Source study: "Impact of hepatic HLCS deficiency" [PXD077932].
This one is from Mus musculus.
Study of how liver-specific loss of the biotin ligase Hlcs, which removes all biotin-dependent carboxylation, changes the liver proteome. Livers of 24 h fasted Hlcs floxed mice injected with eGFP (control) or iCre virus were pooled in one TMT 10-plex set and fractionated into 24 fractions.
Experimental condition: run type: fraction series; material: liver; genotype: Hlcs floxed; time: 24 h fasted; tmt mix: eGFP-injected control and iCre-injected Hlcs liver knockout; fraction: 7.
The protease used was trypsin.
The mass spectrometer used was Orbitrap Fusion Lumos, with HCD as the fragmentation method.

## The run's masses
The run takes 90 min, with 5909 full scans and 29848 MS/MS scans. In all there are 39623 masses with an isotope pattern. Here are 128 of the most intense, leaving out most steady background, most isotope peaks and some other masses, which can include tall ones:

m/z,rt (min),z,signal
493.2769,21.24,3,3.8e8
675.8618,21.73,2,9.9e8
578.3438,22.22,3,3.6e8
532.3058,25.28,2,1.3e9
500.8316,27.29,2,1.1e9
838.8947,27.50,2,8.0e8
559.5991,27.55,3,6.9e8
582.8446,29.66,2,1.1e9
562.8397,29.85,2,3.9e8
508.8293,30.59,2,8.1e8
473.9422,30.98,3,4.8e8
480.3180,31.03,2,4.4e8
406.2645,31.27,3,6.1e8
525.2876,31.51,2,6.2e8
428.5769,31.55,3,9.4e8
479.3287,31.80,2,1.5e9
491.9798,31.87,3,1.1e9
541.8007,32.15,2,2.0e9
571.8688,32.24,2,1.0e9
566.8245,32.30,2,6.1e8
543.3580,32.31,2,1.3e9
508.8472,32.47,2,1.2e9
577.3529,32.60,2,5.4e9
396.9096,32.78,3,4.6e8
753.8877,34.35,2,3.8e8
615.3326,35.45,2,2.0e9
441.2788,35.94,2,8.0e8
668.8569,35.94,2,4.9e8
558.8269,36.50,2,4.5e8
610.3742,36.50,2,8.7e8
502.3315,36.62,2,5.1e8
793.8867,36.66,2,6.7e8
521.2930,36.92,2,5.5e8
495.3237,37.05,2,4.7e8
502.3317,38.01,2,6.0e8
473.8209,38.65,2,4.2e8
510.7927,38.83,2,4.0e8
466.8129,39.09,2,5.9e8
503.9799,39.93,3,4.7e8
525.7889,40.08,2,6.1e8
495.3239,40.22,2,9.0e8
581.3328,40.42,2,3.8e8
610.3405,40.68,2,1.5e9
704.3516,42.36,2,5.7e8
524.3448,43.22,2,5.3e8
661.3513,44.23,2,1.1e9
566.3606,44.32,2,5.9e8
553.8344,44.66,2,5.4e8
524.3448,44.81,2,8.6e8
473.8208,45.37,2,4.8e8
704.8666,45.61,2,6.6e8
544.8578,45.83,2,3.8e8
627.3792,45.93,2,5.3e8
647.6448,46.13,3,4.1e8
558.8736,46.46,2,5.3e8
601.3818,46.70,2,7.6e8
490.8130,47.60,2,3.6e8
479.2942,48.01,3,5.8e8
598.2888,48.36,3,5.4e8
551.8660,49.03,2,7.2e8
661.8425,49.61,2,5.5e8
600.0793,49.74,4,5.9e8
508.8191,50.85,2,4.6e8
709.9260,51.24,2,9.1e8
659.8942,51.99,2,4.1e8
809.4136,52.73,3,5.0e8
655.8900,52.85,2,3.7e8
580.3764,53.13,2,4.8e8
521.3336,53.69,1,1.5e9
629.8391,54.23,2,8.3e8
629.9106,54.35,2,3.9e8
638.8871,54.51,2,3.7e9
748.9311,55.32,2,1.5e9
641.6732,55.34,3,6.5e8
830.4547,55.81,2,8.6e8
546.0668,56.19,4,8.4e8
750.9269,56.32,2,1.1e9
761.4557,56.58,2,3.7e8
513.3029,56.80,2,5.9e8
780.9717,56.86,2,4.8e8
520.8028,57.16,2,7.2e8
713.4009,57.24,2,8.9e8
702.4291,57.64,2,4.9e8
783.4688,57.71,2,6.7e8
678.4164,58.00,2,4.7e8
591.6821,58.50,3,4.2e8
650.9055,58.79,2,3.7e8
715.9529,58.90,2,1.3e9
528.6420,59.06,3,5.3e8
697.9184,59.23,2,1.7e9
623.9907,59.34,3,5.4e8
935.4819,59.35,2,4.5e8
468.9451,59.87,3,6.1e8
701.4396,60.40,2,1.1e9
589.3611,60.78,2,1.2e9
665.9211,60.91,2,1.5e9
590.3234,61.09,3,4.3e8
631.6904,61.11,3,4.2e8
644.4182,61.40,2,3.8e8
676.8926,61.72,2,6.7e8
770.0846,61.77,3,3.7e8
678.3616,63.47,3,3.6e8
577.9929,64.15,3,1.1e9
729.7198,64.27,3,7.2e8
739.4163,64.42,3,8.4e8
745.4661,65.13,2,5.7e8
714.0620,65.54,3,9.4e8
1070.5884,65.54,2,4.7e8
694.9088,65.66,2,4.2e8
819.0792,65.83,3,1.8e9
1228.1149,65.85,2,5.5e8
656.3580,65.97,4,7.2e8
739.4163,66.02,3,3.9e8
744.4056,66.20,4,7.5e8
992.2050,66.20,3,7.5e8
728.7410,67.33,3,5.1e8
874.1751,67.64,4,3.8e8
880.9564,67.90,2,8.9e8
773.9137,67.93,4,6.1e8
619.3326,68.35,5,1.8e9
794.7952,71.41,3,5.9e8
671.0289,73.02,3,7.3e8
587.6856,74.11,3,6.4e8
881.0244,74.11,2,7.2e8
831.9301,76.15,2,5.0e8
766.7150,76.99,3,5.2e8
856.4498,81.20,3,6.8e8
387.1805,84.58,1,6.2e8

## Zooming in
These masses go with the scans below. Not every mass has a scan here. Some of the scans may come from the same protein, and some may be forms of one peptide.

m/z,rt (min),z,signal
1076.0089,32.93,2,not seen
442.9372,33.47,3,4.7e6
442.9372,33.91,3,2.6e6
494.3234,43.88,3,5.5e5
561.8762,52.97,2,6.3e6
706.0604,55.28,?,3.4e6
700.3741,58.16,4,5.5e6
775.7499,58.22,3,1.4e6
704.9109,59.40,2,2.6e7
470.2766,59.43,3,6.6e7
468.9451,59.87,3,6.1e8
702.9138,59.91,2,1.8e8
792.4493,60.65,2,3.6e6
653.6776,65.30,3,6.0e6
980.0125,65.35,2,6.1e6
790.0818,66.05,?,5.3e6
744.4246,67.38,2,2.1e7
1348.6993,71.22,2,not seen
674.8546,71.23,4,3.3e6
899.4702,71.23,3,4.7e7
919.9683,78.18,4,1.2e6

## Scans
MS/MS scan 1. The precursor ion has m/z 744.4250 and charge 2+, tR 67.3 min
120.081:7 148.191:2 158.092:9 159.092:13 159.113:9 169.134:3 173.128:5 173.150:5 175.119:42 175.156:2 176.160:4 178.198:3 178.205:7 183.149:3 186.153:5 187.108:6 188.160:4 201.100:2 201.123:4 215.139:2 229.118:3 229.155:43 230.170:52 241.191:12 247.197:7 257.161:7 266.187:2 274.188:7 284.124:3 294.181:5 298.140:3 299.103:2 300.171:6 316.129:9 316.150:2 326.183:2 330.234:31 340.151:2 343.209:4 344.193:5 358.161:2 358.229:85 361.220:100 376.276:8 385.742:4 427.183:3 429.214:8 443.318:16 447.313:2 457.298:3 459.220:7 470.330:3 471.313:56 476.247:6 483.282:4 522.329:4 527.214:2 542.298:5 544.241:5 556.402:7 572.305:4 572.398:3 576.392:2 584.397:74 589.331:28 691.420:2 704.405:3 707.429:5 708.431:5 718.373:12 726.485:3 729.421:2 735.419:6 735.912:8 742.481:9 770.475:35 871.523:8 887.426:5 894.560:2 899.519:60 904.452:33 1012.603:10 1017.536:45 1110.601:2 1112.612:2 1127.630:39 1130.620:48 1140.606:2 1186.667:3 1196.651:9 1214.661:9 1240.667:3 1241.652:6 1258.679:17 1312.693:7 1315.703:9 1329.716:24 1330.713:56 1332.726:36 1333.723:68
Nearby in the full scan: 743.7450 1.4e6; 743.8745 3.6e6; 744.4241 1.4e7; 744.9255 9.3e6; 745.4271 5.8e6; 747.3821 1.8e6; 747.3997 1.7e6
Rank 1: [TMT6plex]-QILWELDSVR, probability 99%
From: Tryptophan 2,3-dioxygenase (Tdo2, P48776)
Ion assignments: 158.092 is y1-NH3, 159.092 is immonium W, 159.113 is int. SV-CO, 175.119 is y1, 187.108 is int. SV, 201.123 is int. LD-CO, 229.118 is int. LD, 230.170 is whole tag, 257.161 is y2-NH3, 274.188 is y2, 298.140 is int. LDS-H2O, 300.171 is int. LW, 316.129 is int. WE, 316.150 is int. LDS, 330.234 is a1, 340.151 is int. ELD-H2O, 343.209 is y3-H2O, 344.193 is y3-NH3, 358.161 is int. ELD, 358.229 is b1, 361.220 is y3, 429.214 is int. LWE, 443.318 is a2, 459.220 is y4-NH3, 471.313 is b2, 476.247 is y4, 542.298 is int. ILWE, 544.241 is int. WELD, 556.402 is a3, 572.305 is y5-NH3, 584.397 is b3, 589.331 is y5, 718.373 is y6, 735.419 is prec-H2O^2, 735.912 is prec-NH3^2, 742.481 is a4, 770.475 is b4, 871.523 is a5, 887.426 is y7-NH3, 899.519 is b5, 904.452 is y7, 1012.603 is b6, 1017.536 is y8, 1110.601 is b7-NH3, 1112.612 is y9-H2O, 1127.630 is b7, 1130.620 is y9, 1186.667 is a8, 1196.651 is b8-H2O, 1214.661 is b8

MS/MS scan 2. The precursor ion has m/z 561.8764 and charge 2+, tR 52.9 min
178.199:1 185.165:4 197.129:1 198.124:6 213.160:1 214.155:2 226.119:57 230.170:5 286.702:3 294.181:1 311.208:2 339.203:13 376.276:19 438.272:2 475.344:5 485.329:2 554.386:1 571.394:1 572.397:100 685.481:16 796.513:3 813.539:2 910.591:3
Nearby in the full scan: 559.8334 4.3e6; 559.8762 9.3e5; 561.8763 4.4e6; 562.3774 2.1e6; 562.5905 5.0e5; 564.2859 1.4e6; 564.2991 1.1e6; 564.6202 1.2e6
Rank 1: VLPQIPVK[TMT6plex], probability 99%
From: N-acetylglucosamine-6-phosphate deacetylase (Amdhd2, Q8JZV7)
Ion assignments: 185.165 is a2, 197.129 is int. PV, 198.124 is int. PQ-CO, 213.160 is b2, 226.119 is int. PQ, 230.170 is whole tag, 339.203 is int. LPQ, 376.276 is y1, 438.272 is b4, 475.344 is y2, 554.386 is y3-H2O, 572.397 is y3, 685.481 is y4, 796.513 is y5-NH3, 813.539 is y5, 910.591 is y6

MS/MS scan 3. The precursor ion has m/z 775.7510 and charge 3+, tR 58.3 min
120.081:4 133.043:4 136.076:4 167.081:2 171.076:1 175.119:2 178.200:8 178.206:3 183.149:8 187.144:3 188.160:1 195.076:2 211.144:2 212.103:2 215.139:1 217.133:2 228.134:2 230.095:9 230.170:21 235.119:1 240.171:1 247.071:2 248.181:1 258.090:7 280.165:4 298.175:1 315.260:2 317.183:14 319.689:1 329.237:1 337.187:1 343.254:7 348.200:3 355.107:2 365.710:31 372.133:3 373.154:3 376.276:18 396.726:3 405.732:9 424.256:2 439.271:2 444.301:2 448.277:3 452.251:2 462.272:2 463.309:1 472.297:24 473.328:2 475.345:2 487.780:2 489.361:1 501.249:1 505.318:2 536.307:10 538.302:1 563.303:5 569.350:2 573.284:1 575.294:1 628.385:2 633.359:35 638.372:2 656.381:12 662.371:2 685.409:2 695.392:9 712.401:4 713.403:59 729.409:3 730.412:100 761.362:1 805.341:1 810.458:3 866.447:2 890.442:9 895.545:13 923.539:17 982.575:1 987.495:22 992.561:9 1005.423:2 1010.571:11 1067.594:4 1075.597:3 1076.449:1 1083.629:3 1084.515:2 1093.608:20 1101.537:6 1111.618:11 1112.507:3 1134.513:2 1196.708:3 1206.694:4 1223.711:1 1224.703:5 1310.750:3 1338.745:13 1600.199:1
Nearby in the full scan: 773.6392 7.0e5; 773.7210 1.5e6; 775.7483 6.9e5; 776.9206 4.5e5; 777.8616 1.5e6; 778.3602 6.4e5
Rank 1: [TMT6plex]-LEPSGPISTINPC[Carbamidomethyl]PPC[Carbamidomethyl]K[TMT6plex], probability 99%
From: Immunoglobulin heavy constant gamma 2B (Ighg2b, P01867)
Ion assignments: 133.043 is immonium C(cam), 183.149 is int. PI-CO, 187.144 is int. TI-CO, 211.144 is int. PI, 212.103 is int. NP, 215.139 is int. TI, 228.134 is int. IN, 230.095 is int. PC[Carbamidomethyl]-CO, 230.170 is whole tag, 258.090 is int. PC[Carbamidomethyl], 280.165 is int. PIS-H2O, 298.175 is int. PIS, 315.260 is a1, 317.183 is y3^2, 343.254 is b1, 365.710 is y4^2, 372.133 is int. NPC[Carbamidomethyl], 376.276 is y1, 444.301 is a2, 452.251 is int. PSGPI, 472.297 is b2, 536.307 is y2, 569.350 is b3, 628.385 is a4, 633.359 is y3, 638.372 is b4-H2O, 656.381 is b4, 685.409 is a5, 695.392 is b5-H2O, 712.401 is y4-H2O, 713.403 is b5, 730.412 is y4, 810.458 is b6, 890.442 is y5, 895.545 is a7, 923.539 is b7, 982.575 is a8, 987.495 is y6, 992.561 is b8-H2O, 1010.571 is b8, 1083.629 is a9, 1084.515 is y7-NH3, 1093.608 is b9-H2O, 1101.537 is y7, 1111.618 is b9, 1196.708 is a10, 1206.694 is b10-H2O, 1224.703 is b10, 1310.750 is a11, 1338.745 is b11

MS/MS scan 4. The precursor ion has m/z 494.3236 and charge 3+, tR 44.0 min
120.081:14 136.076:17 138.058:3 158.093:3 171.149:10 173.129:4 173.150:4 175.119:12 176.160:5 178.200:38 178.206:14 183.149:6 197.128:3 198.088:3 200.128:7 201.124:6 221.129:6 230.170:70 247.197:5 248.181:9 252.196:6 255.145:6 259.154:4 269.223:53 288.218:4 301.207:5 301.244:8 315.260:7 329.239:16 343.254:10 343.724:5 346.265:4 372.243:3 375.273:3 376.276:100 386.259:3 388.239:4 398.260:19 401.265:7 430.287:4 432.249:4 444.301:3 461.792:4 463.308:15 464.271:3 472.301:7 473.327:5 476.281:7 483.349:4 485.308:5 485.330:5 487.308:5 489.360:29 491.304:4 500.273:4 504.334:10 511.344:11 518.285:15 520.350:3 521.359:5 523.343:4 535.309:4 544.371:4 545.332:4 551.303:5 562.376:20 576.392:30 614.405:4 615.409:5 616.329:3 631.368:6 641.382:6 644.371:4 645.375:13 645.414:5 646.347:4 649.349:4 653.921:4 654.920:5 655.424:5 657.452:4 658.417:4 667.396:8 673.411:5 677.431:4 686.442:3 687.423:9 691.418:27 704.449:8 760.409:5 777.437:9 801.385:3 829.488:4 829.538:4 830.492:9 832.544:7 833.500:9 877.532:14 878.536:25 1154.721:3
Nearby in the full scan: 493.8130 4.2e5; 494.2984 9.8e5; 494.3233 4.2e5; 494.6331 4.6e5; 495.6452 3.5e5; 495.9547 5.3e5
Rank 1: unidentified

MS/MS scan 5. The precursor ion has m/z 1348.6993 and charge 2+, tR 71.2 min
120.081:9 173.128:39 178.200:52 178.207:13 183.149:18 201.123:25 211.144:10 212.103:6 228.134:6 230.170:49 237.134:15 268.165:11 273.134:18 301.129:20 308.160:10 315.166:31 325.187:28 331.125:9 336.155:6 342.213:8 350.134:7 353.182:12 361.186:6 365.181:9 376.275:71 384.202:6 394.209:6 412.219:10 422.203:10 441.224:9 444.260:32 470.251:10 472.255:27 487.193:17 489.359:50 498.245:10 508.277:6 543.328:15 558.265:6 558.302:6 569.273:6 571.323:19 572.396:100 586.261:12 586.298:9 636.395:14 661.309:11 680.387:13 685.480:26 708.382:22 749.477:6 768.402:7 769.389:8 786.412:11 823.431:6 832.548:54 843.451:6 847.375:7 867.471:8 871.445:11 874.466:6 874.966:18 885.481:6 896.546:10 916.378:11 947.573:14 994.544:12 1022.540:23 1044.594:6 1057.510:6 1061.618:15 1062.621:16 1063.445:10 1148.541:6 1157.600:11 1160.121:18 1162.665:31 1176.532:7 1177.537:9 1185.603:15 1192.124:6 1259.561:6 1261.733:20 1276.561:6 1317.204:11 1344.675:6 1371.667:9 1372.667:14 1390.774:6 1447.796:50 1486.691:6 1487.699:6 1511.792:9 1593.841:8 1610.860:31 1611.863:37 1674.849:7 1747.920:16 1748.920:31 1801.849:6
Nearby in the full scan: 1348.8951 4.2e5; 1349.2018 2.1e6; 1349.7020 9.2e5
Rank 1: SINPLGGFVHYGEVTNDFIM[Oxidation]LK[TMT6plex], probability 99%
From: Large ribosomal subunit protein uL3 (Rpl3, P27659)
Ion assignments: 120.081 is immonium F, 173.128 is a2, 201.123 is b2, 228.134 is int. LGG, 230.170 is whole tag, 268.165 is int. PLG, 315.166 is b3, 325.187 is int. INP, 331.125 is int. TND, 350.134 is int. YGE, 361.186 is int. GGFV, 376.275 is y1, 384.202 is int. FVH, 394.209 is b4-H2O, 412.219 is b4, 441.224 is int. GFVH, 472.255 is int. PLGGF, 487.193 is int. HYGE, 489.359 is y2, 508.277 is b5-NH3, 571.323 is int. PLGGFV, 572.396 is y3-CH4SO, 636.395 is y3, 685.480 is y4-CH4SO, 749.477 is y4, 768.402 is b8-H2O, 769.389 is b8-NH3, 786.412 is b8, 832.548 is y5-CH4SO, 867.471 is b9-H2O, 885.481 is b9, 896.546 is y5, 947.573 is y6-CH4SO, 994.544 is y6-NH3, 1022.540 is b10, 1061.618 is y7-CH4SO, 1062.621 is y7-CH4SO 13C, 1162.665 is y8-CH4SO, 1185.603 is b11, 1261.733 is y9-CH4SO, 1371.667 is b13, 1372.667 is b13 13C, 1390.774 is y10-CH4SO, 1447.796 is y11-CH4SO, 1511.792 is y11, 1610.860 is y12-CH4SO, 1611.863 is y12-CH4SO 13C, 1674.849 is y12, 1747.920 is y13-CH4SO, 1748.920 is y13-CH4SO 13C

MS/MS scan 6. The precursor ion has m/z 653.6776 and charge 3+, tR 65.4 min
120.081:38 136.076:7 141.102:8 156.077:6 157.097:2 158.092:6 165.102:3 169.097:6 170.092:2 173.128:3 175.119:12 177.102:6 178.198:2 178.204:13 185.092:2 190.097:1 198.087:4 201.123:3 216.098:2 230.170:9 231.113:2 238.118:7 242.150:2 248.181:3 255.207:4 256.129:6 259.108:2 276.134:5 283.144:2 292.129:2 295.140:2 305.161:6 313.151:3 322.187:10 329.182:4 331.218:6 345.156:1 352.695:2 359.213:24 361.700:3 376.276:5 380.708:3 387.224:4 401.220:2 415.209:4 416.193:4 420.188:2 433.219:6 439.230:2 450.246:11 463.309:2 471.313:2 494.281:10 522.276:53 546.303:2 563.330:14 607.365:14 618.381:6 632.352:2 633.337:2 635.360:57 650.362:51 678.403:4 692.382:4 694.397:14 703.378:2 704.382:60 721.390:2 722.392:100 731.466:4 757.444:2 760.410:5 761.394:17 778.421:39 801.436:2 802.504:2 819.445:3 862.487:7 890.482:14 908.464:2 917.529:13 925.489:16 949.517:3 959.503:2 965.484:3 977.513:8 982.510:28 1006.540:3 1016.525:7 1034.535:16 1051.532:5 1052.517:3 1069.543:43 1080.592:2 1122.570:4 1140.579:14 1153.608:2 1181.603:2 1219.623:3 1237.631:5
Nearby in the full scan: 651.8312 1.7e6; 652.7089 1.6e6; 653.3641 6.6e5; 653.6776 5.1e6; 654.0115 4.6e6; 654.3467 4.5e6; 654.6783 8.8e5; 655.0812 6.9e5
Rank 1: [TMT6plex]-EYLSPASGFQSLQFR, probability 99%
From: Tryptophan 2,3-dioxygenase (Tdo2, P48776)
Ion assignments: 120.081 is immonium F, 136.076 is immonium Y, 141.102 is int. PA-CO, 157.097 is int. SP-CO, 158.092 is y1-NH3, 169.097 is int. PA, 173.128 is int. LS-CO, 175.119 is y1, 185.092 is int. SP, 198.087 is int. QS-H2O, 201.123 is int. LS, 216.098 is int. QS, 230.170 is whole tag, 238.118 is int. SPA-H2O, 242.150 is int. LQ, 256.129 is int. SPA, 276.134 is int. FQ, 292.129 is int. SGF, 305.161 is y2-NH3, 313.151 is int. PASG, 322.187 is y2, 329.182 is int. QSL, 331.218 is a1, 359.213 is b1, 380.708 is y6-H2O^2, 420.188 is int. SGFQ, 433.219 is y3-NH3, 450.246 is y3, 494.281 is a2, 522.276 is b2, 546.303 is y4-NH3, 563.330 is y4, 607.365 is a3, 632.352 is y5-H2O, 633.337 is y5-NH3, 635.360 is b3, 650.362 is y5, 694.397 is a4, 704.382 is b4-H2O, 722.392 is b4, 760.410 is y6-H2O, 761.394 is y6-NH3, 778.421 is y6, 801.436 is b5-H2O, 819.445 is b5, 862.487 is a6, 890.482 is b6, 908.464 is y7-NH3, 925.489 is y7, 949.517 is a7, 959.503 is b7-H2O, 965.484 is y8-NH3, 977.513 is b7, 982.510 is y8, 1006.540 is a8, 1016.525 is b8-H2O, 1034.535 is b8, 1051.532 is y9-H2O, 1052.517 is y9-NH3, 1069.543 is y9, 1122.570 is y10-H2O, 1140.579 is y10, 1153.608 is a9, 1181.603 is b9, 1219.623 is y11-H2O, 1237.631 is y11

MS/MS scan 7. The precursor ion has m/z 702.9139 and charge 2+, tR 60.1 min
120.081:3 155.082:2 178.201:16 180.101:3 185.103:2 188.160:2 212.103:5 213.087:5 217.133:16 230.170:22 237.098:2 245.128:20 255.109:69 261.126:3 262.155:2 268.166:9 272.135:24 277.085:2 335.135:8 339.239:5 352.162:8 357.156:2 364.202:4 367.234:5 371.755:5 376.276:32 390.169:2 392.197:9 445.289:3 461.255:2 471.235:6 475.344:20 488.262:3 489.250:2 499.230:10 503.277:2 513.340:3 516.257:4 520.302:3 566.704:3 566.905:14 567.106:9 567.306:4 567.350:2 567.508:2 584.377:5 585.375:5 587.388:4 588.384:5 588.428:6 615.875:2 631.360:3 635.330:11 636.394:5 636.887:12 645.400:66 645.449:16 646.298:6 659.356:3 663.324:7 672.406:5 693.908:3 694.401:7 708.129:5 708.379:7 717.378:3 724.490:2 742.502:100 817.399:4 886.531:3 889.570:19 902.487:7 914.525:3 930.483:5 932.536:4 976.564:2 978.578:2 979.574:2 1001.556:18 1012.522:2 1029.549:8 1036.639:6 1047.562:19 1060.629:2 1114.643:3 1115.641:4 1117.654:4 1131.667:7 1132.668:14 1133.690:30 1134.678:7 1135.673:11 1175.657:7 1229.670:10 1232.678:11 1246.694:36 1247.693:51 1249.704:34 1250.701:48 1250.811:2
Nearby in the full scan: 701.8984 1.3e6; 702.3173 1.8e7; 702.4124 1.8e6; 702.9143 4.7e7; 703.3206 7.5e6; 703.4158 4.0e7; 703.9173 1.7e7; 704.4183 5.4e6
Rank 1: DRPFFPGLVK[TMT6plex], probability 99%
From: Nucleoside diphosphate kinase (Nme1nme2, E9PZF0)
Ion assignments: 120.081 is immonium F, 155.082 is int. PG, 217.133 is int. PF-CO, 230.170 is whole tag, 245.128 is int. PF, 255.109 is b2-NH3, 268.166 is int. PGL, 272.135 is b2, 352.162 is b3-NH3, 367.234 is int. PGLV, 371.755 is y5^2, 376.276 is y1, 392.197 is int. PFF, 445.289 is y6^2, 475.344 is y2, 488.262 is a4, 489.250 is int. PFFP, 499.230 is b4-NH3, 516.257 is b4, 567.350 is y8^2, 588.428 is y3, 635.330 is a5, 636.887 is y9-NH3^2, 645.400 is y9^2, 645.449 is y4, 646.298 is b5-NH3, 659.356 is int. PFFPGL, 663.324 is b5, 693.908 is prec-H2O^2, 694.401 is prec-NH3^2, 742.502 is y5, 817.399 is b7, 889.570 is y6, 902.487 is a8, 930.483 is b8, 1001.556 is a9, 1012.522 is b9-NH3, 1029.549 is b9, 1036.639 is y7, 1133.690 is y8

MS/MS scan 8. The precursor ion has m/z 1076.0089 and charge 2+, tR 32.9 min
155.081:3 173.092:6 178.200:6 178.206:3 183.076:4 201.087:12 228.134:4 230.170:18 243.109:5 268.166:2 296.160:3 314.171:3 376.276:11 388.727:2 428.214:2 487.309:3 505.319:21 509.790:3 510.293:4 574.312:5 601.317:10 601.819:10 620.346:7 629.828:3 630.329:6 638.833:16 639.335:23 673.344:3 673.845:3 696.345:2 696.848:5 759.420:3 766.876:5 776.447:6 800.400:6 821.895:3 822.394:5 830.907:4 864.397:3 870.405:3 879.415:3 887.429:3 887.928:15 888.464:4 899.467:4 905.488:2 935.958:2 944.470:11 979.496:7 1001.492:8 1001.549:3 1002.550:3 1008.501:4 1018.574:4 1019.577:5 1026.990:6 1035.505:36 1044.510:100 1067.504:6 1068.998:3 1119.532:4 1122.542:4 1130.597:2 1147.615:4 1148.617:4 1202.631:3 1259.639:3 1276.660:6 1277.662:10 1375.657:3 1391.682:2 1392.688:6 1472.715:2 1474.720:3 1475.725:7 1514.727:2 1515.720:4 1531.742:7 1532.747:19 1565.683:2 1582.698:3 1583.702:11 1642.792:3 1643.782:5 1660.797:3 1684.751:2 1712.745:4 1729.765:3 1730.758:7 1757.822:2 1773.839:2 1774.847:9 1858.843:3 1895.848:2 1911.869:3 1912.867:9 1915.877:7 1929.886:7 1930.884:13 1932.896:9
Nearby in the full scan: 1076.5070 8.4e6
Rank 1: EAINQGM[Oxidation]DEELERDEK[TMT6plex], probability 99%
From: Pyruvate dehydrogenase E1 component subunit beta, mitochondrial (Pdhb, Q9D051)
Ion assignments: 173.092 is a2, 183.076 is b2-H2O, 201.087 is b2, 230.170 is whole tag, 296.160 is b3-H2O, 314.171 is b3, 376.276 is y1, 428.214 is b4, 487.309 is y2-H2O, 505.319 is y2, 620.346 is y3, 629.828 is y8-H2O^2, 638.833 is y8^2, 639.335 is y8^2 13C, 696.345 is y9^2, 759.420 is y4-NH3, 776.447 is y4, 888.464 is y5-NH3, 905.488 is y5, 1001.549 is y6-NH3, 1002.550 is y6-NH3 13C, 1018.574 is y6, 1019.577 is y6 13C, 1067.504 is prec-NH3^2, 1130.597 is y7-NH3, 1147.615 is y7, 1148.617 is y7 13C, 1259.639 is y8-NH3, 1276.660 is y8, 1277.662 is y8 13C, 1391.682 is y9, 1474.720 is y10-CH4SO, 1531.742 is y11-CH4SO, 1582.698 is b14-CH4SO, 1773.839 is y13-CH4SO

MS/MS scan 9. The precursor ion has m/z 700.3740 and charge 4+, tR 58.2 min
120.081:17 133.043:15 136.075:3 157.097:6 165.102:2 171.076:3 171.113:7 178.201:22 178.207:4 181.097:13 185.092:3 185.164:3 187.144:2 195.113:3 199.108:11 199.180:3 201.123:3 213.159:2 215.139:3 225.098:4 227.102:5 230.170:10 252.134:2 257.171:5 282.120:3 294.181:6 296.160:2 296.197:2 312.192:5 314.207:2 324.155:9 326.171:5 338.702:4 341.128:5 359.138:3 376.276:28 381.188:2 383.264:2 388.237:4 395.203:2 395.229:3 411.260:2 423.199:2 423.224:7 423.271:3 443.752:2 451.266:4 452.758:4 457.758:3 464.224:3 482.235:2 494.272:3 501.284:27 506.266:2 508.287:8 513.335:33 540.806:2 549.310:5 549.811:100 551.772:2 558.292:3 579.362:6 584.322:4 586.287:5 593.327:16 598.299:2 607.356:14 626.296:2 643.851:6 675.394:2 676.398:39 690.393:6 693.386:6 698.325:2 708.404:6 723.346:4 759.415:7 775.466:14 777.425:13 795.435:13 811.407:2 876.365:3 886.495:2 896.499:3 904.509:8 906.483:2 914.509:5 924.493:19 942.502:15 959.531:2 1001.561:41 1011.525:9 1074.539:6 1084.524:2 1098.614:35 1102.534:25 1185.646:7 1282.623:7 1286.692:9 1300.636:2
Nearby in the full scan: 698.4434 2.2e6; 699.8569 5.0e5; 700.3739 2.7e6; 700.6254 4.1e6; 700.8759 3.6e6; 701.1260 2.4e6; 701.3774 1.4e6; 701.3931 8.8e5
Rank 1: LLSHGVTSFC[Carbamidomethyl]PTLVTSPPEVYHK[TMT6plex], probability 99%
From: N-acetylglucosamine-6-phosphate deacetylase (Amdhd2, Q8JZV7)
Ion assignments: 120.081 is immonium F, 133.043 is immonium C(cam), 136.075 is immonium Y, 157.097 is int. GV, 171.113 is int. PT-CO, 181.097 is int. PT-H2O, 185.092 is int. SP, 185.164 is int. LV-CO, 187.144 is int. TL-CO, 195.113 is int. PP, 199.108 is int. PT, 199.180 is a2, 201.123 is int. LS, 213.159 is int. LV, 215.139 is int. TL, 225.098 is int. SH, 227.102 is int. PE, 230.170 is whole tag, 257.171 is y2^2, 282.120 is int. SHG, 294.181 is int. PTL-H2O, 296.197 is b3-H2O, 312.192 is int. PTL, 314.207 is b3, 324.155 is int. PPE, 326.171 is int. PEV, 338.702 is y3^2, 341.128 is int. C[Carbamidomethyl]PT-H2O, 359.138 is int. C[Carbamidomethyl]PT, 376.276 is y1, 381.188 is int. SHGV, 388.237 is y4^2, 395.203 is int. LSHG, 411.260 is int. PTLV, 423.224 is int. PPEV, 423.271 is a4, 443.752 is y5-H2O^2, 451.266 is b4, 452.758 is y5^2, 501.284 is y6^2, 508.287 is b5, 513.335 is y2, 540.806 is y7-H2O^2, 549.811 is y7^2, 551.772 is b10^2, 579.362 is a6, 584.322 is y8-H2O^2, 586.287 is int. PPEVY, 593.327 is y8^2, 607.356 is b6, 626.296 is int. PEVYH, 643.851 is y9^2, 676.398 is y3, 690.393 is b7-H2O, 693.386 is y10^2, 708.404 is b7, 723.346 is int. PPEVYH, 775.466 is y4, 777.425 is b8-H2O, 795.435 is b8, 886.495 is y5-H2O, 904.509 is y5, 914.509 is a9, 924.493 is b9-H2O, 942.502 is b9, 1001.561 is y6, 1074.539 is a10, 1084.524 is b10-H2O, 1098.614 is y7, 1102.534 is b10, 1185.646 is y8, 1282.623 is b12-H2O, 1286.692 is y9, 1300.636 is b12

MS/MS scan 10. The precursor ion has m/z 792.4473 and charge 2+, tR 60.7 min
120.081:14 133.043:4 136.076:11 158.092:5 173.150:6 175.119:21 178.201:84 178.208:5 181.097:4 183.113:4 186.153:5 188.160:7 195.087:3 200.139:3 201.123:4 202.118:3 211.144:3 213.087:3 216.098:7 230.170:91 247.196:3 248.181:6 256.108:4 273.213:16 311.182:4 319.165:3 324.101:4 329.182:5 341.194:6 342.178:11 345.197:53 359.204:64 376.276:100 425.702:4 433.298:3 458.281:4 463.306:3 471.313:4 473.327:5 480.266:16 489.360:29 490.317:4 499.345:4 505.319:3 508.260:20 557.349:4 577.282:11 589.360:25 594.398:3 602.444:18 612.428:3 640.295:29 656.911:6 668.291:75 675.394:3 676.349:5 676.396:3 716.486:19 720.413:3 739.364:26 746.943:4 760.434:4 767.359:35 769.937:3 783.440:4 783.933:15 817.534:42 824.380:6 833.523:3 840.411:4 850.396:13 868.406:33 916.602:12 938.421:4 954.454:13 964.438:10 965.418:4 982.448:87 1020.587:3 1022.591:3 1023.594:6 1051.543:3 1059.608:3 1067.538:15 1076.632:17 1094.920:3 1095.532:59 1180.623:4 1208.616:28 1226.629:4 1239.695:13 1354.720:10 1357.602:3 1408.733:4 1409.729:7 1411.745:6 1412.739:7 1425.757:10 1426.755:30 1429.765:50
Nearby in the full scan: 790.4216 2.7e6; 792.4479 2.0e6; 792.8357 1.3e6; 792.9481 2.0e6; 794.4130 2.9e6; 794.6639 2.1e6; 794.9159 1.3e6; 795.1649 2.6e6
Rank 1: [TMT6plex]-DYC[Carbamidomethyl]VTNLIK[TMT6plex], probability 99%
From: Interferon gamma inducible protein 47 (Ifi47, Q99M59)
Ion assignments: 133.043 is immonium C(cam), 136.076 is immonium Y, 183.113 is int. VT-H2O, 201.123 is int. VT, 216.098 is int. TN, 230.170 is whole tag, 324.101 is int. YC[Carbamidomethyl], 329.182 is int. TNL, 345.197 is b1, 376.276 is y1, 480.266 is a2, 489.360 is y2, 508.260 is b2, 602.444 is y3, 640.295 is a3, 668.291 is b3, 716.486 is y4, 739.364 is a4, 767.359 is b4, 783.440 is prec-H2O^2, 783.933 is prec-NH3^2, 817.534 is y5, 840.411 is a5, 850.396 is b5-H2O, 868.406 is b5, 916.602 is y6, 954.454 is a6, 964.438 is b6-H2O, 965.418 is b6-NH3, 982.448 is b6, 1059.608 is y7-NH3, 1067.538 is a7, 1076.632 is y7, 1095.532 is b7, 1180.623 is a8, 1208.616 is b8, 1239.695 is y8

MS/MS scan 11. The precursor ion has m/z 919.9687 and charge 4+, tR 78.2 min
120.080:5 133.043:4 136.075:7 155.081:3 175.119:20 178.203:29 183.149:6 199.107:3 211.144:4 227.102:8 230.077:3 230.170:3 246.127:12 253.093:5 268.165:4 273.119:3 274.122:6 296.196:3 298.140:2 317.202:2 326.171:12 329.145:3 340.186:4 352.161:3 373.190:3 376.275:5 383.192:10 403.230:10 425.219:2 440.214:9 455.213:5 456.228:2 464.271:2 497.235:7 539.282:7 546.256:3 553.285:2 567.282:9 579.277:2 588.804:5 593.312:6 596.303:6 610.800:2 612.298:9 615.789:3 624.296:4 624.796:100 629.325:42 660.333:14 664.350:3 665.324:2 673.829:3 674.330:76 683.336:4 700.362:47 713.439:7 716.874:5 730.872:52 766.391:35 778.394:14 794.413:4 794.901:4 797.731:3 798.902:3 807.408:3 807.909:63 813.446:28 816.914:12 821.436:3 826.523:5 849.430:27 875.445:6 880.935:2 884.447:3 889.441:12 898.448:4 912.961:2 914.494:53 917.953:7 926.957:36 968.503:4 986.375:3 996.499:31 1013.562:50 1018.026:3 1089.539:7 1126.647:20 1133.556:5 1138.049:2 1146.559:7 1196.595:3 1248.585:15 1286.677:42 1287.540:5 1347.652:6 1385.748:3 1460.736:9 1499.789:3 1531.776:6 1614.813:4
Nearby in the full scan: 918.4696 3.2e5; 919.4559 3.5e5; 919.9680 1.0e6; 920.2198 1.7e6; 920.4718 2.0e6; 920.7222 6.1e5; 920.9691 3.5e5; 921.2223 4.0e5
Rank 1: [TMT6plex]-SFEANAFHDVLATYGPLDNVC[Carbamidomethyl]IVTLAPELDR, probability 99%
From: N-acetylglucosamine-6-phosphate deacetylase (Amdhd2, Q8JZV7)
Ion assignments: 120.080 is immonium F, 133.043 is immonium C(cam), 136.075 is immonium Y, 155.081 is int. GP, 175.119 is y1, 183.149 is int. PL-CO, 199.107 is int. PE-CO, 211.144 is int. PL, 227.102 is int. PE, 230.077 is int. DN, 230.170 is whole tag, 246.127 is int. C[Carbamidomethyl]I-CO, 253.093 is int. HD, 268.165 is int. GPL, 273.119 is y2-NH3, 274.122 is int. C[Carbamidomethyl]I, 298.140 is int. APE, 317.202 is b1, 326.171 is int. PLD, 329.145 is int. DNV, 340.186 is int. PEL, 352.161 is int. HDV, 373.190 is int. VC[Carbamidomethyl]I, 383.192 is int. GPLD, 403.230 is y3, 440.214 is int. PLDN, 455.213 is int. PELD, 464.271 is b2, 539.282 is int. PLDNV, 567.282 is b8^2, 593.312 is b3, 612.298 is y5-NH3, 615.789 is b9-H2O^2, 624.796 is b9^2, 629.325 is y5, 664.350 is b4, 665.324 is b10-H2O^2, 674.330 is b10^2, 683.336 is y6-NH3, 700.362 is y6, 730.872 is b11^2, 766.391 is b12^2, 778.394 is b5, 798.902 is y14-H2O^2, 807.909 is y14^2, 813.446 is y7, 816.914 is b13^2, 821.436 is a6, 849.430 is b6, 889.441 is b14-H2O^2, 898.448 is b14^2, 914.494 is y8, 917.953 is b15-H2O^2, 926.957 is b15^2, 968.503 is a7, 996.499 is b7, 1013.562 is y9, 1089.539 is b18^2, 1126.647 is y10, 1133.556 is b8, 1138.049 is b19-NH3^2, 1146.559 is b19^2, 1248.585 is b9, 1286.677 is y11, 1347.652 is b10, 1385.748 is y12, 1460.736 is b11, 1499.789 is y13, 1531.776 is b12, 1614.813 is y14

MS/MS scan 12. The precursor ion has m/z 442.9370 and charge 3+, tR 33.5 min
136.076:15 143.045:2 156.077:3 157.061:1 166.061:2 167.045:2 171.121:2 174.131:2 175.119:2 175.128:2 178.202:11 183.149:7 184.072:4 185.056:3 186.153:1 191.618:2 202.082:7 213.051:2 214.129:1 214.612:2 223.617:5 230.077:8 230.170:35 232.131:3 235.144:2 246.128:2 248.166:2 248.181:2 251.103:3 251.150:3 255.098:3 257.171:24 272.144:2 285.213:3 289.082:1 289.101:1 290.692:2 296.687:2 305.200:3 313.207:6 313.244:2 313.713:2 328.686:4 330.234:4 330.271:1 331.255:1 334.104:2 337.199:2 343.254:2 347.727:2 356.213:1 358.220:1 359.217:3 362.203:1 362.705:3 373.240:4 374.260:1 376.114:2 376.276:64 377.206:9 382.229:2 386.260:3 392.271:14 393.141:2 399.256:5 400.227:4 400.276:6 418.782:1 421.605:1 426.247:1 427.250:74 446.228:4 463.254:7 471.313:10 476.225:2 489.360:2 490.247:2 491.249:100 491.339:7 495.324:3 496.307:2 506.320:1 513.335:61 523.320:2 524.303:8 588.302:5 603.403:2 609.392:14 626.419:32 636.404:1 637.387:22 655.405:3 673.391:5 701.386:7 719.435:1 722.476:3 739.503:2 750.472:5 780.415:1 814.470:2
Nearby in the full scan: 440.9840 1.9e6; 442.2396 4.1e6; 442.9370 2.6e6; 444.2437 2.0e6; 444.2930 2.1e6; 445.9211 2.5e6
Rank 1: [TMT6plex]-M[Oxidation]NPIIHK[TMT6plex], probability 99%
From: Tryptophan 2,3-dioxygenase (Tdo2, P48776)
Ion assignments: 230.170 is whole tag, 251.150 is int. IH, 257.171 is y2^2, 305.200 is y3-NH3^2, 313.713 is y3^2, 376.276 is y1, 377.206 is b1, 418.782 is y5^2, 421.605 is prec-CH4SO^3, 427.250 is b2-CH4SO, 463.254 is a2, 491.249 is b2, 495.324 is y2-H2O, 496.307 is y2-NH3, 513.335 is y2, 524.303 is b3-CH4SO, 588.302 is b3, 609.392 is y3-NH3, 626.419 is y3, 637.387 is b4-CH4SO, 673.391 is a4, 701.386 is b4, 722.476 is y4-NH3, 739.503 is y4, 750.472 is b5-CH4SO, 814.470 is b5

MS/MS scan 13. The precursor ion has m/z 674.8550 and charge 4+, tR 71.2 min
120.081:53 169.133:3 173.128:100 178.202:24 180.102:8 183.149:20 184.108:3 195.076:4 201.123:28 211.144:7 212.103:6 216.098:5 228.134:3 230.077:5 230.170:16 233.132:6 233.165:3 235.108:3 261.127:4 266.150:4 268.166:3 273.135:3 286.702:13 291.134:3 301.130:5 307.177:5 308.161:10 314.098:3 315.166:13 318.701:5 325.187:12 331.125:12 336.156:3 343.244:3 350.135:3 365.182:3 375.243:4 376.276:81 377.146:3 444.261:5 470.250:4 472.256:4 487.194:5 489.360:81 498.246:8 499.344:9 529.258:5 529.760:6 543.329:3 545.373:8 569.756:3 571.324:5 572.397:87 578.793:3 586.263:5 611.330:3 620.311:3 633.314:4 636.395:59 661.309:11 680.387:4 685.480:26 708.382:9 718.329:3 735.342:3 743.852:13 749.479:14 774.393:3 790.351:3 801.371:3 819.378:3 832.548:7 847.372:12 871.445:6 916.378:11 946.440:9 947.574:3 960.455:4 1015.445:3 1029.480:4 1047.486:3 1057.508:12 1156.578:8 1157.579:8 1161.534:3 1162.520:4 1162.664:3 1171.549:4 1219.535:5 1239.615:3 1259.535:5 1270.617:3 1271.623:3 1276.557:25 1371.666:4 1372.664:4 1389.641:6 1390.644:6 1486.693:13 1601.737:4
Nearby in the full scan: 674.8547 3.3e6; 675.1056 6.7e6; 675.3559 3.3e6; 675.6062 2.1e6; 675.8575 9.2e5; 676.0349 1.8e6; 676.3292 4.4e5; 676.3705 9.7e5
The same neutral mass as scan 5, at another charge and at about the same time. Shared peaks include scan 5's b2, b3, b13, y1, y2, y3 and y4.
Rank 1: SINPLGGFVHYGEVTNDFIM[Oxidation]LK[TMT6plex], probability 90%
From: Large ribosomal subunit protein uL3 (Rpl3, P27659)
Ion assignments: 120.081 is immonium F, 173.128 is a2, 183.149 is int. PL-CO, 184.108 is int. NP-CO, 201.123 is b2, 211.144 is int. PL, 212.103 is int. NP, 216.098 is int. TN, 228.134 is int. IN, 230.077 is int. ND, 230.170 is whole tag, 233.132 is int. IM[Oxidation]-CO, 261.127 is int. IM[Oxidation], 268.166 is int. PLG, 273.135 is int. HY-CO, 286.702 is y3-CH4SO^2, 301.130 is int. HY, 315.166 is b3, 318.701 is y3^2, 325.187 is int. INP, 331.125 is int. TND, 343.244 is y4-CH4SO^2, 350.135 is int. YGE, 375.243 is y4^2, 376.276 is y1, 377.146 is int. NDF, 472.256 is int. PLGGF, 487.194 is int. HYGE, 489.360 is y2, 571.324 is int. PLGGFV, 572.397 is y3-CH4SO, 636.395 is y3, 685.480 is y4-CH4SO, 749.479 is y4, 832.548 is y5-CH4SO, 947.574 is y6-CH4SO, 1162.664 is y8-CH4SO, 1371.666 is b13, 1372.664 is b13 13C

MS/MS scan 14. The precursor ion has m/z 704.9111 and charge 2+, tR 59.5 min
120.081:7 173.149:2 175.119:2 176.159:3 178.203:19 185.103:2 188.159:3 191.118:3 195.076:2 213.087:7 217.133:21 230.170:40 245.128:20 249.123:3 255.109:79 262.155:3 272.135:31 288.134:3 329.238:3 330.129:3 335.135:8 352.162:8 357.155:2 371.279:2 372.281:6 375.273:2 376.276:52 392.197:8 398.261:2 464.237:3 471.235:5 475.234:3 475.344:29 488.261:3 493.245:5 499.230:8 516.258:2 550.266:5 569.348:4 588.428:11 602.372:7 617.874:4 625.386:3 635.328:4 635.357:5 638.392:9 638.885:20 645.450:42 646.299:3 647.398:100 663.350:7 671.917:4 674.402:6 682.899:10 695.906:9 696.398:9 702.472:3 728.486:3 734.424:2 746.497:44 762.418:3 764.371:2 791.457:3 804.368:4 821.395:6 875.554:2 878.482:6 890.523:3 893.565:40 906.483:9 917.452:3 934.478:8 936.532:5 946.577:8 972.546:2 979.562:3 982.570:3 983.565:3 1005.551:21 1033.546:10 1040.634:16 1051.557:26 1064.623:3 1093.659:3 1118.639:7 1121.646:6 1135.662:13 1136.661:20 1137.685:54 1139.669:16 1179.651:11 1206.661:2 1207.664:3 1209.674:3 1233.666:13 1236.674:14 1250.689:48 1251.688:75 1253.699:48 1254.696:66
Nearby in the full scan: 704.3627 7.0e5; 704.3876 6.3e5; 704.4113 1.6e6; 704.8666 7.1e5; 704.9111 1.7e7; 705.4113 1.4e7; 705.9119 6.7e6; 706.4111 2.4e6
Rank 1: DRPFFTGLVK[TMT6plex], probability 99%
From: Nucleoside diphosphate kinase (Nme1nme2, E9PZF0)
Ion assignments: 120.081 is immonium F, 217.133 is int. PF-CO, 230.170 is whole tag, 245.128 is int. PF, 249.123 is int. FT, 255.109 is b2-NH3, 272.135 is b2, 352.162 is b3-NH3, 376.276 is y1, 392.197 is int. PFF, 475.344 is y2, 488.261 is a4, 493.245 is int. PFFT, 499.230 is b4-NH3, 516.258 is b4, 550.266 is int. PFFTG, 569.348 is y8^2, 588.428 is y3, 638.392 is y9-H2O^2, 638.885 is y9-NH3^2, 645.450 is y4, 646.299 is b5-NH3, 647.398 is y9^2, 663.350 is int. PFFTGL, 695.906 is prec-H2O^2, 696.398 is prec-NH3^2, 728.486 is y5-H2O, 746.497 is y5, 764.371 is b6, 804.368 is b7-NH3, 821.395 is b7, 875.554 is y6-H2O, 893.565 is y6, 906.483 is a8, 917.452 is b8-NH3, 934.478 is b8, 1005.551 is a9, 1033.546 is b9, 1040.634 is y7, 1137.685 is y8

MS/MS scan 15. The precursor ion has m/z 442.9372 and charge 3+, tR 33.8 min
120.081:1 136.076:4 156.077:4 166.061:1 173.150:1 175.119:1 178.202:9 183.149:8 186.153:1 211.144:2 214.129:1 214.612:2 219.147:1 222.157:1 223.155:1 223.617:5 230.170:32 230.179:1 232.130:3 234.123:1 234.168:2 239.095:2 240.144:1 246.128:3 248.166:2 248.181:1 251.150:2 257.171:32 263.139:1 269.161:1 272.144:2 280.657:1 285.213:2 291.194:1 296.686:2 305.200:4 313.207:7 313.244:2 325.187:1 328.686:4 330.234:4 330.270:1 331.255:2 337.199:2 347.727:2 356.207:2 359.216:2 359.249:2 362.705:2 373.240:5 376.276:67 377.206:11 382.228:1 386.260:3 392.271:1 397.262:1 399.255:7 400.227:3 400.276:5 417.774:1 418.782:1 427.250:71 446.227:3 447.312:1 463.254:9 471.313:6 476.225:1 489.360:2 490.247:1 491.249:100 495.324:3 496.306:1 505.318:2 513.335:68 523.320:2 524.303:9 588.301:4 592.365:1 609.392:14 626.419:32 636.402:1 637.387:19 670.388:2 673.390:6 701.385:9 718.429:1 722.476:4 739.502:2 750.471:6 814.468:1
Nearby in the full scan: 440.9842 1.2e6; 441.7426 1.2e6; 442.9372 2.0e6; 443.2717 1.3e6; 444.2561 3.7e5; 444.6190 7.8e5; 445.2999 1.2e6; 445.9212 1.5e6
Same precursor as scan 12 and at about the same time. Shared peaks include that scan's b4, b5, y1, y2, y2^2, y3, y4 and y5^2.
Rank 1: [TMT6plex]-M[Oxidation]NPIIHK[TMT6plex], probability 99%
From: Tryptophan 2,3-dioxygenase (Tdo2, P48776)
Ion assignments: 183.149 is int. PI-CO, 211.144 is int. PI, 223.155 is int. IH-CO, 230.170 is whole tag, 251.150 is int. IH, 257.171 is y2^2, 305.200 is y3-NH3^2, 325.187 is int. NPI, 359.249 is y1-NH3, 376.276 is y1, 377.206 is b1, 418.782 is y5^2, 427.250 is b2-CH4SO, 463.254 is a2, 491.249 is b2, 495.324 is y2-H2O, 496.306 is y2-NH3, 513.335 is y2, 524.303 is b3-CH4SO, 588.301 is b3, 609.392 is y3-NH3, 626.419 is y3, 637.387 is b4-CH4SO, 673.390 is a4, 701.385 is b4, 722.476 is y4-NH3, 739.502 is y4, 750.471 is b5-CH4SO, 814.468 is b5

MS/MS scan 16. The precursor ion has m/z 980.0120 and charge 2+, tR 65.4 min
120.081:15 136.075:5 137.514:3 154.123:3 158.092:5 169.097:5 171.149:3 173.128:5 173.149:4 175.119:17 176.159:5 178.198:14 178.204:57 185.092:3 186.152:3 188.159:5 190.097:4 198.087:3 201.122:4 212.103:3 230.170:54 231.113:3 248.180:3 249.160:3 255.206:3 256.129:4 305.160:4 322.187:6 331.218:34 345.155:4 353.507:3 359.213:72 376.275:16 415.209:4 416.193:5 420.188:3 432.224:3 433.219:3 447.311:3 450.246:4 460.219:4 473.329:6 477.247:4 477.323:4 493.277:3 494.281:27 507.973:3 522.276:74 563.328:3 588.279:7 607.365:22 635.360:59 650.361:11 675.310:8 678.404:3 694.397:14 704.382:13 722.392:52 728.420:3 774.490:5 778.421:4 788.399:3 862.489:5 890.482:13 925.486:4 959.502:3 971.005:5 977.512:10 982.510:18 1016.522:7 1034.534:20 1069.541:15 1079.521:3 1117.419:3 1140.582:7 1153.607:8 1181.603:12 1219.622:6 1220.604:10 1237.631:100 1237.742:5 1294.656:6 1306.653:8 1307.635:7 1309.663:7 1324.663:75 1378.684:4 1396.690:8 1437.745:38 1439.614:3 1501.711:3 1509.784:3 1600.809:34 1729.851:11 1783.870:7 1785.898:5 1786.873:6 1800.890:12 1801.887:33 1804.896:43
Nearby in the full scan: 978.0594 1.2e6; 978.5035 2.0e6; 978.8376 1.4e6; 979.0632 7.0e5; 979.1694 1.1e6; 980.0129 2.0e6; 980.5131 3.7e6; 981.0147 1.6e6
Same neutral mass as scan 6, in a different charge state and at about the same time. The peaks in common include scan 6's y4, y5, y6, y7, y8, y9, y10 and y11.
Rank 1: [TMT6plex]-EYLSPASGFQSLQFR, probability 99%
From: Tryptophan 2,3-dioxygenase (Tdo2, P48776)
Ion assignments: 120.081 is immonium F, 136.075 is immonium Y, 158.092 is y1-NH3, 169.097 is int. PA, 173.128 is int. LS-CO, 175.119 is y1, 185.092 is int. SP, 201.122 is int. LS, 230.170 is whole tag, 256.129 is int. SPA, 305.160 is y2-NH3, 322.187 is y2, 331.218 is a1, 359.213 is b1, 420.188 is int. SGFQ, 433.219 is y3-NH3, 450.246 is y3, 460.219 is int. PASGF, 494.281 is a2, 522.276 is b2, 563.328 is y4, 588.279 is int. PASGFQ, 607.365 is a3, 635.360 is b3, 650.361 is y5, 694.397 is a4, 704.382 is b4-H2O, 722.392 is b4, 778.421 is y6, 862.489 is a6, 890.482 is b6, 925.486 is y7, 959.502 is b7-H2O, 971.005 is prec-H2O^2, 977.512 is b7, 982.510 is y8, 1016.522 is b8-H2O, 1034.534 is b8, 1069.541 is y9, 1140.582 is y10, 1153.607 is a9, 1181.603 is b9, 1219.622 is y11-H2O, 1220.604 is y11-NH3, 1237.631 is y11, 1306.653 is y12-H2O, 1307.635 is y12-NH3, 1309.663 is b10, 1324.663 is y12, 1378.684 is b11-H2O, 1396.690 is b11, 1437.745 is y13, 1509.784 is b12, 1600.809 is y14

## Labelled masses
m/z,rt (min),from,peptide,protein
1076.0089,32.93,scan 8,EAINQGM[Oxidation]DEELERDEK[TMT6plex],Pdhb
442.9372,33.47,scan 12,[TMT6plex]-M[Oxidation]NPIIHK[TMT6plex],Tdo2
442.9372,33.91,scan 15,[TMT6plex]-M[Oxidation]NPIIHK[TMT6plex],Tdo2
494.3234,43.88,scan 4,not assigned,-
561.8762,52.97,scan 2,VLPQIPVK[TMT6plex],Amdhd2
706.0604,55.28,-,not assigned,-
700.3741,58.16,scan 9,LLSHGVTSFC[Carbamidomethyl]PTLVTSPPEVYHK[TMT6plex],Amdhd2
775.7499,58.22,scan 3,[TMT6plex]-LEPSGPISTINPC[Carbamidomethyl]PPC[Carbamidomethyl]K[TMT6plex],Ighg2b
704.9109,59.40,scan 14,DRPFFTGLVK[TMT6plex],Nme1nme2
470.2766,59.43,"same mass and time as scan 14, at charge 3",DRPFFTGLVK[TMT6plex],Nme1nme2
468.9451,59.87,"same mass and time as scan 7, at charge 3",DRPFFPGLVK[TMT6plex],Nme1nme2
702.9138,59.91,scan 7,DRPFFPGLVK[TMT6plex],Nme1nme2
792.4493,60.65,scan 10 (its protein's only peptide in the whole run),[TMT6plex]-DYC[Carbamidomethyl]VTNLIK[TMT6plex],Ifi47 (rests on one peptide)
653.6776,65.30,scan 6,[TMT6plex]-EYLSPASGFQSLQFR,Tdo2
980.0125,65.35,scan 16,[TMT6plex]-EYLSPASGFQSLQFR,Tdo2
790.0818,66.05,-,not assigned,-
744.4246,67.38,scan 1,[TMT6plex]-QILWELDSVR,Tdo2
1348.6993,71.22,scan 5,SINPLGGFVHYGEVTNDFIM[Oxidation]LK[TMT6plex],Rpl3
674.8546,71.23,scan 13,SINPLGGFVHYGEVTNDFIM[Oxidation]LK[TMT6plex],Rpl3
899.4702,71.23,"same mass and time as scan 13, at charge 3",SINPLGGFVHYGEVTNDFIM[Oxidation]LK[TMT6plex],Rpl3
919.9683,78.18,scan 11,[TMT6plex]-SFEANAFHDVLATYGPLDNVC[Carbamidomethyl]IVTLAPELDR,Amdhd2

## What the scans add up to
- Scans 1, 6, 12, 15 and 16: 3 peptides of Tryptophan 2,3-dioxygenase (Tdo2, P48776). These scans cover residues 85-94, 145-159 and 381-387 of its 406 residues.
- Scans 2, 9 and 11: 3 peptides of N-acetylglucosamine-6-phosphate deacetylase (Amdhd2, Q8JZV7). These scans cover residues 98-128 and 162-192 of its 409 residues.
- Scans 7 and 14: 2 peptides of Nucleoside diphosphate kinase (Nme1nme2, E9PZF0). These scans cover residues 57-66 and 172-181 of its 267 residues.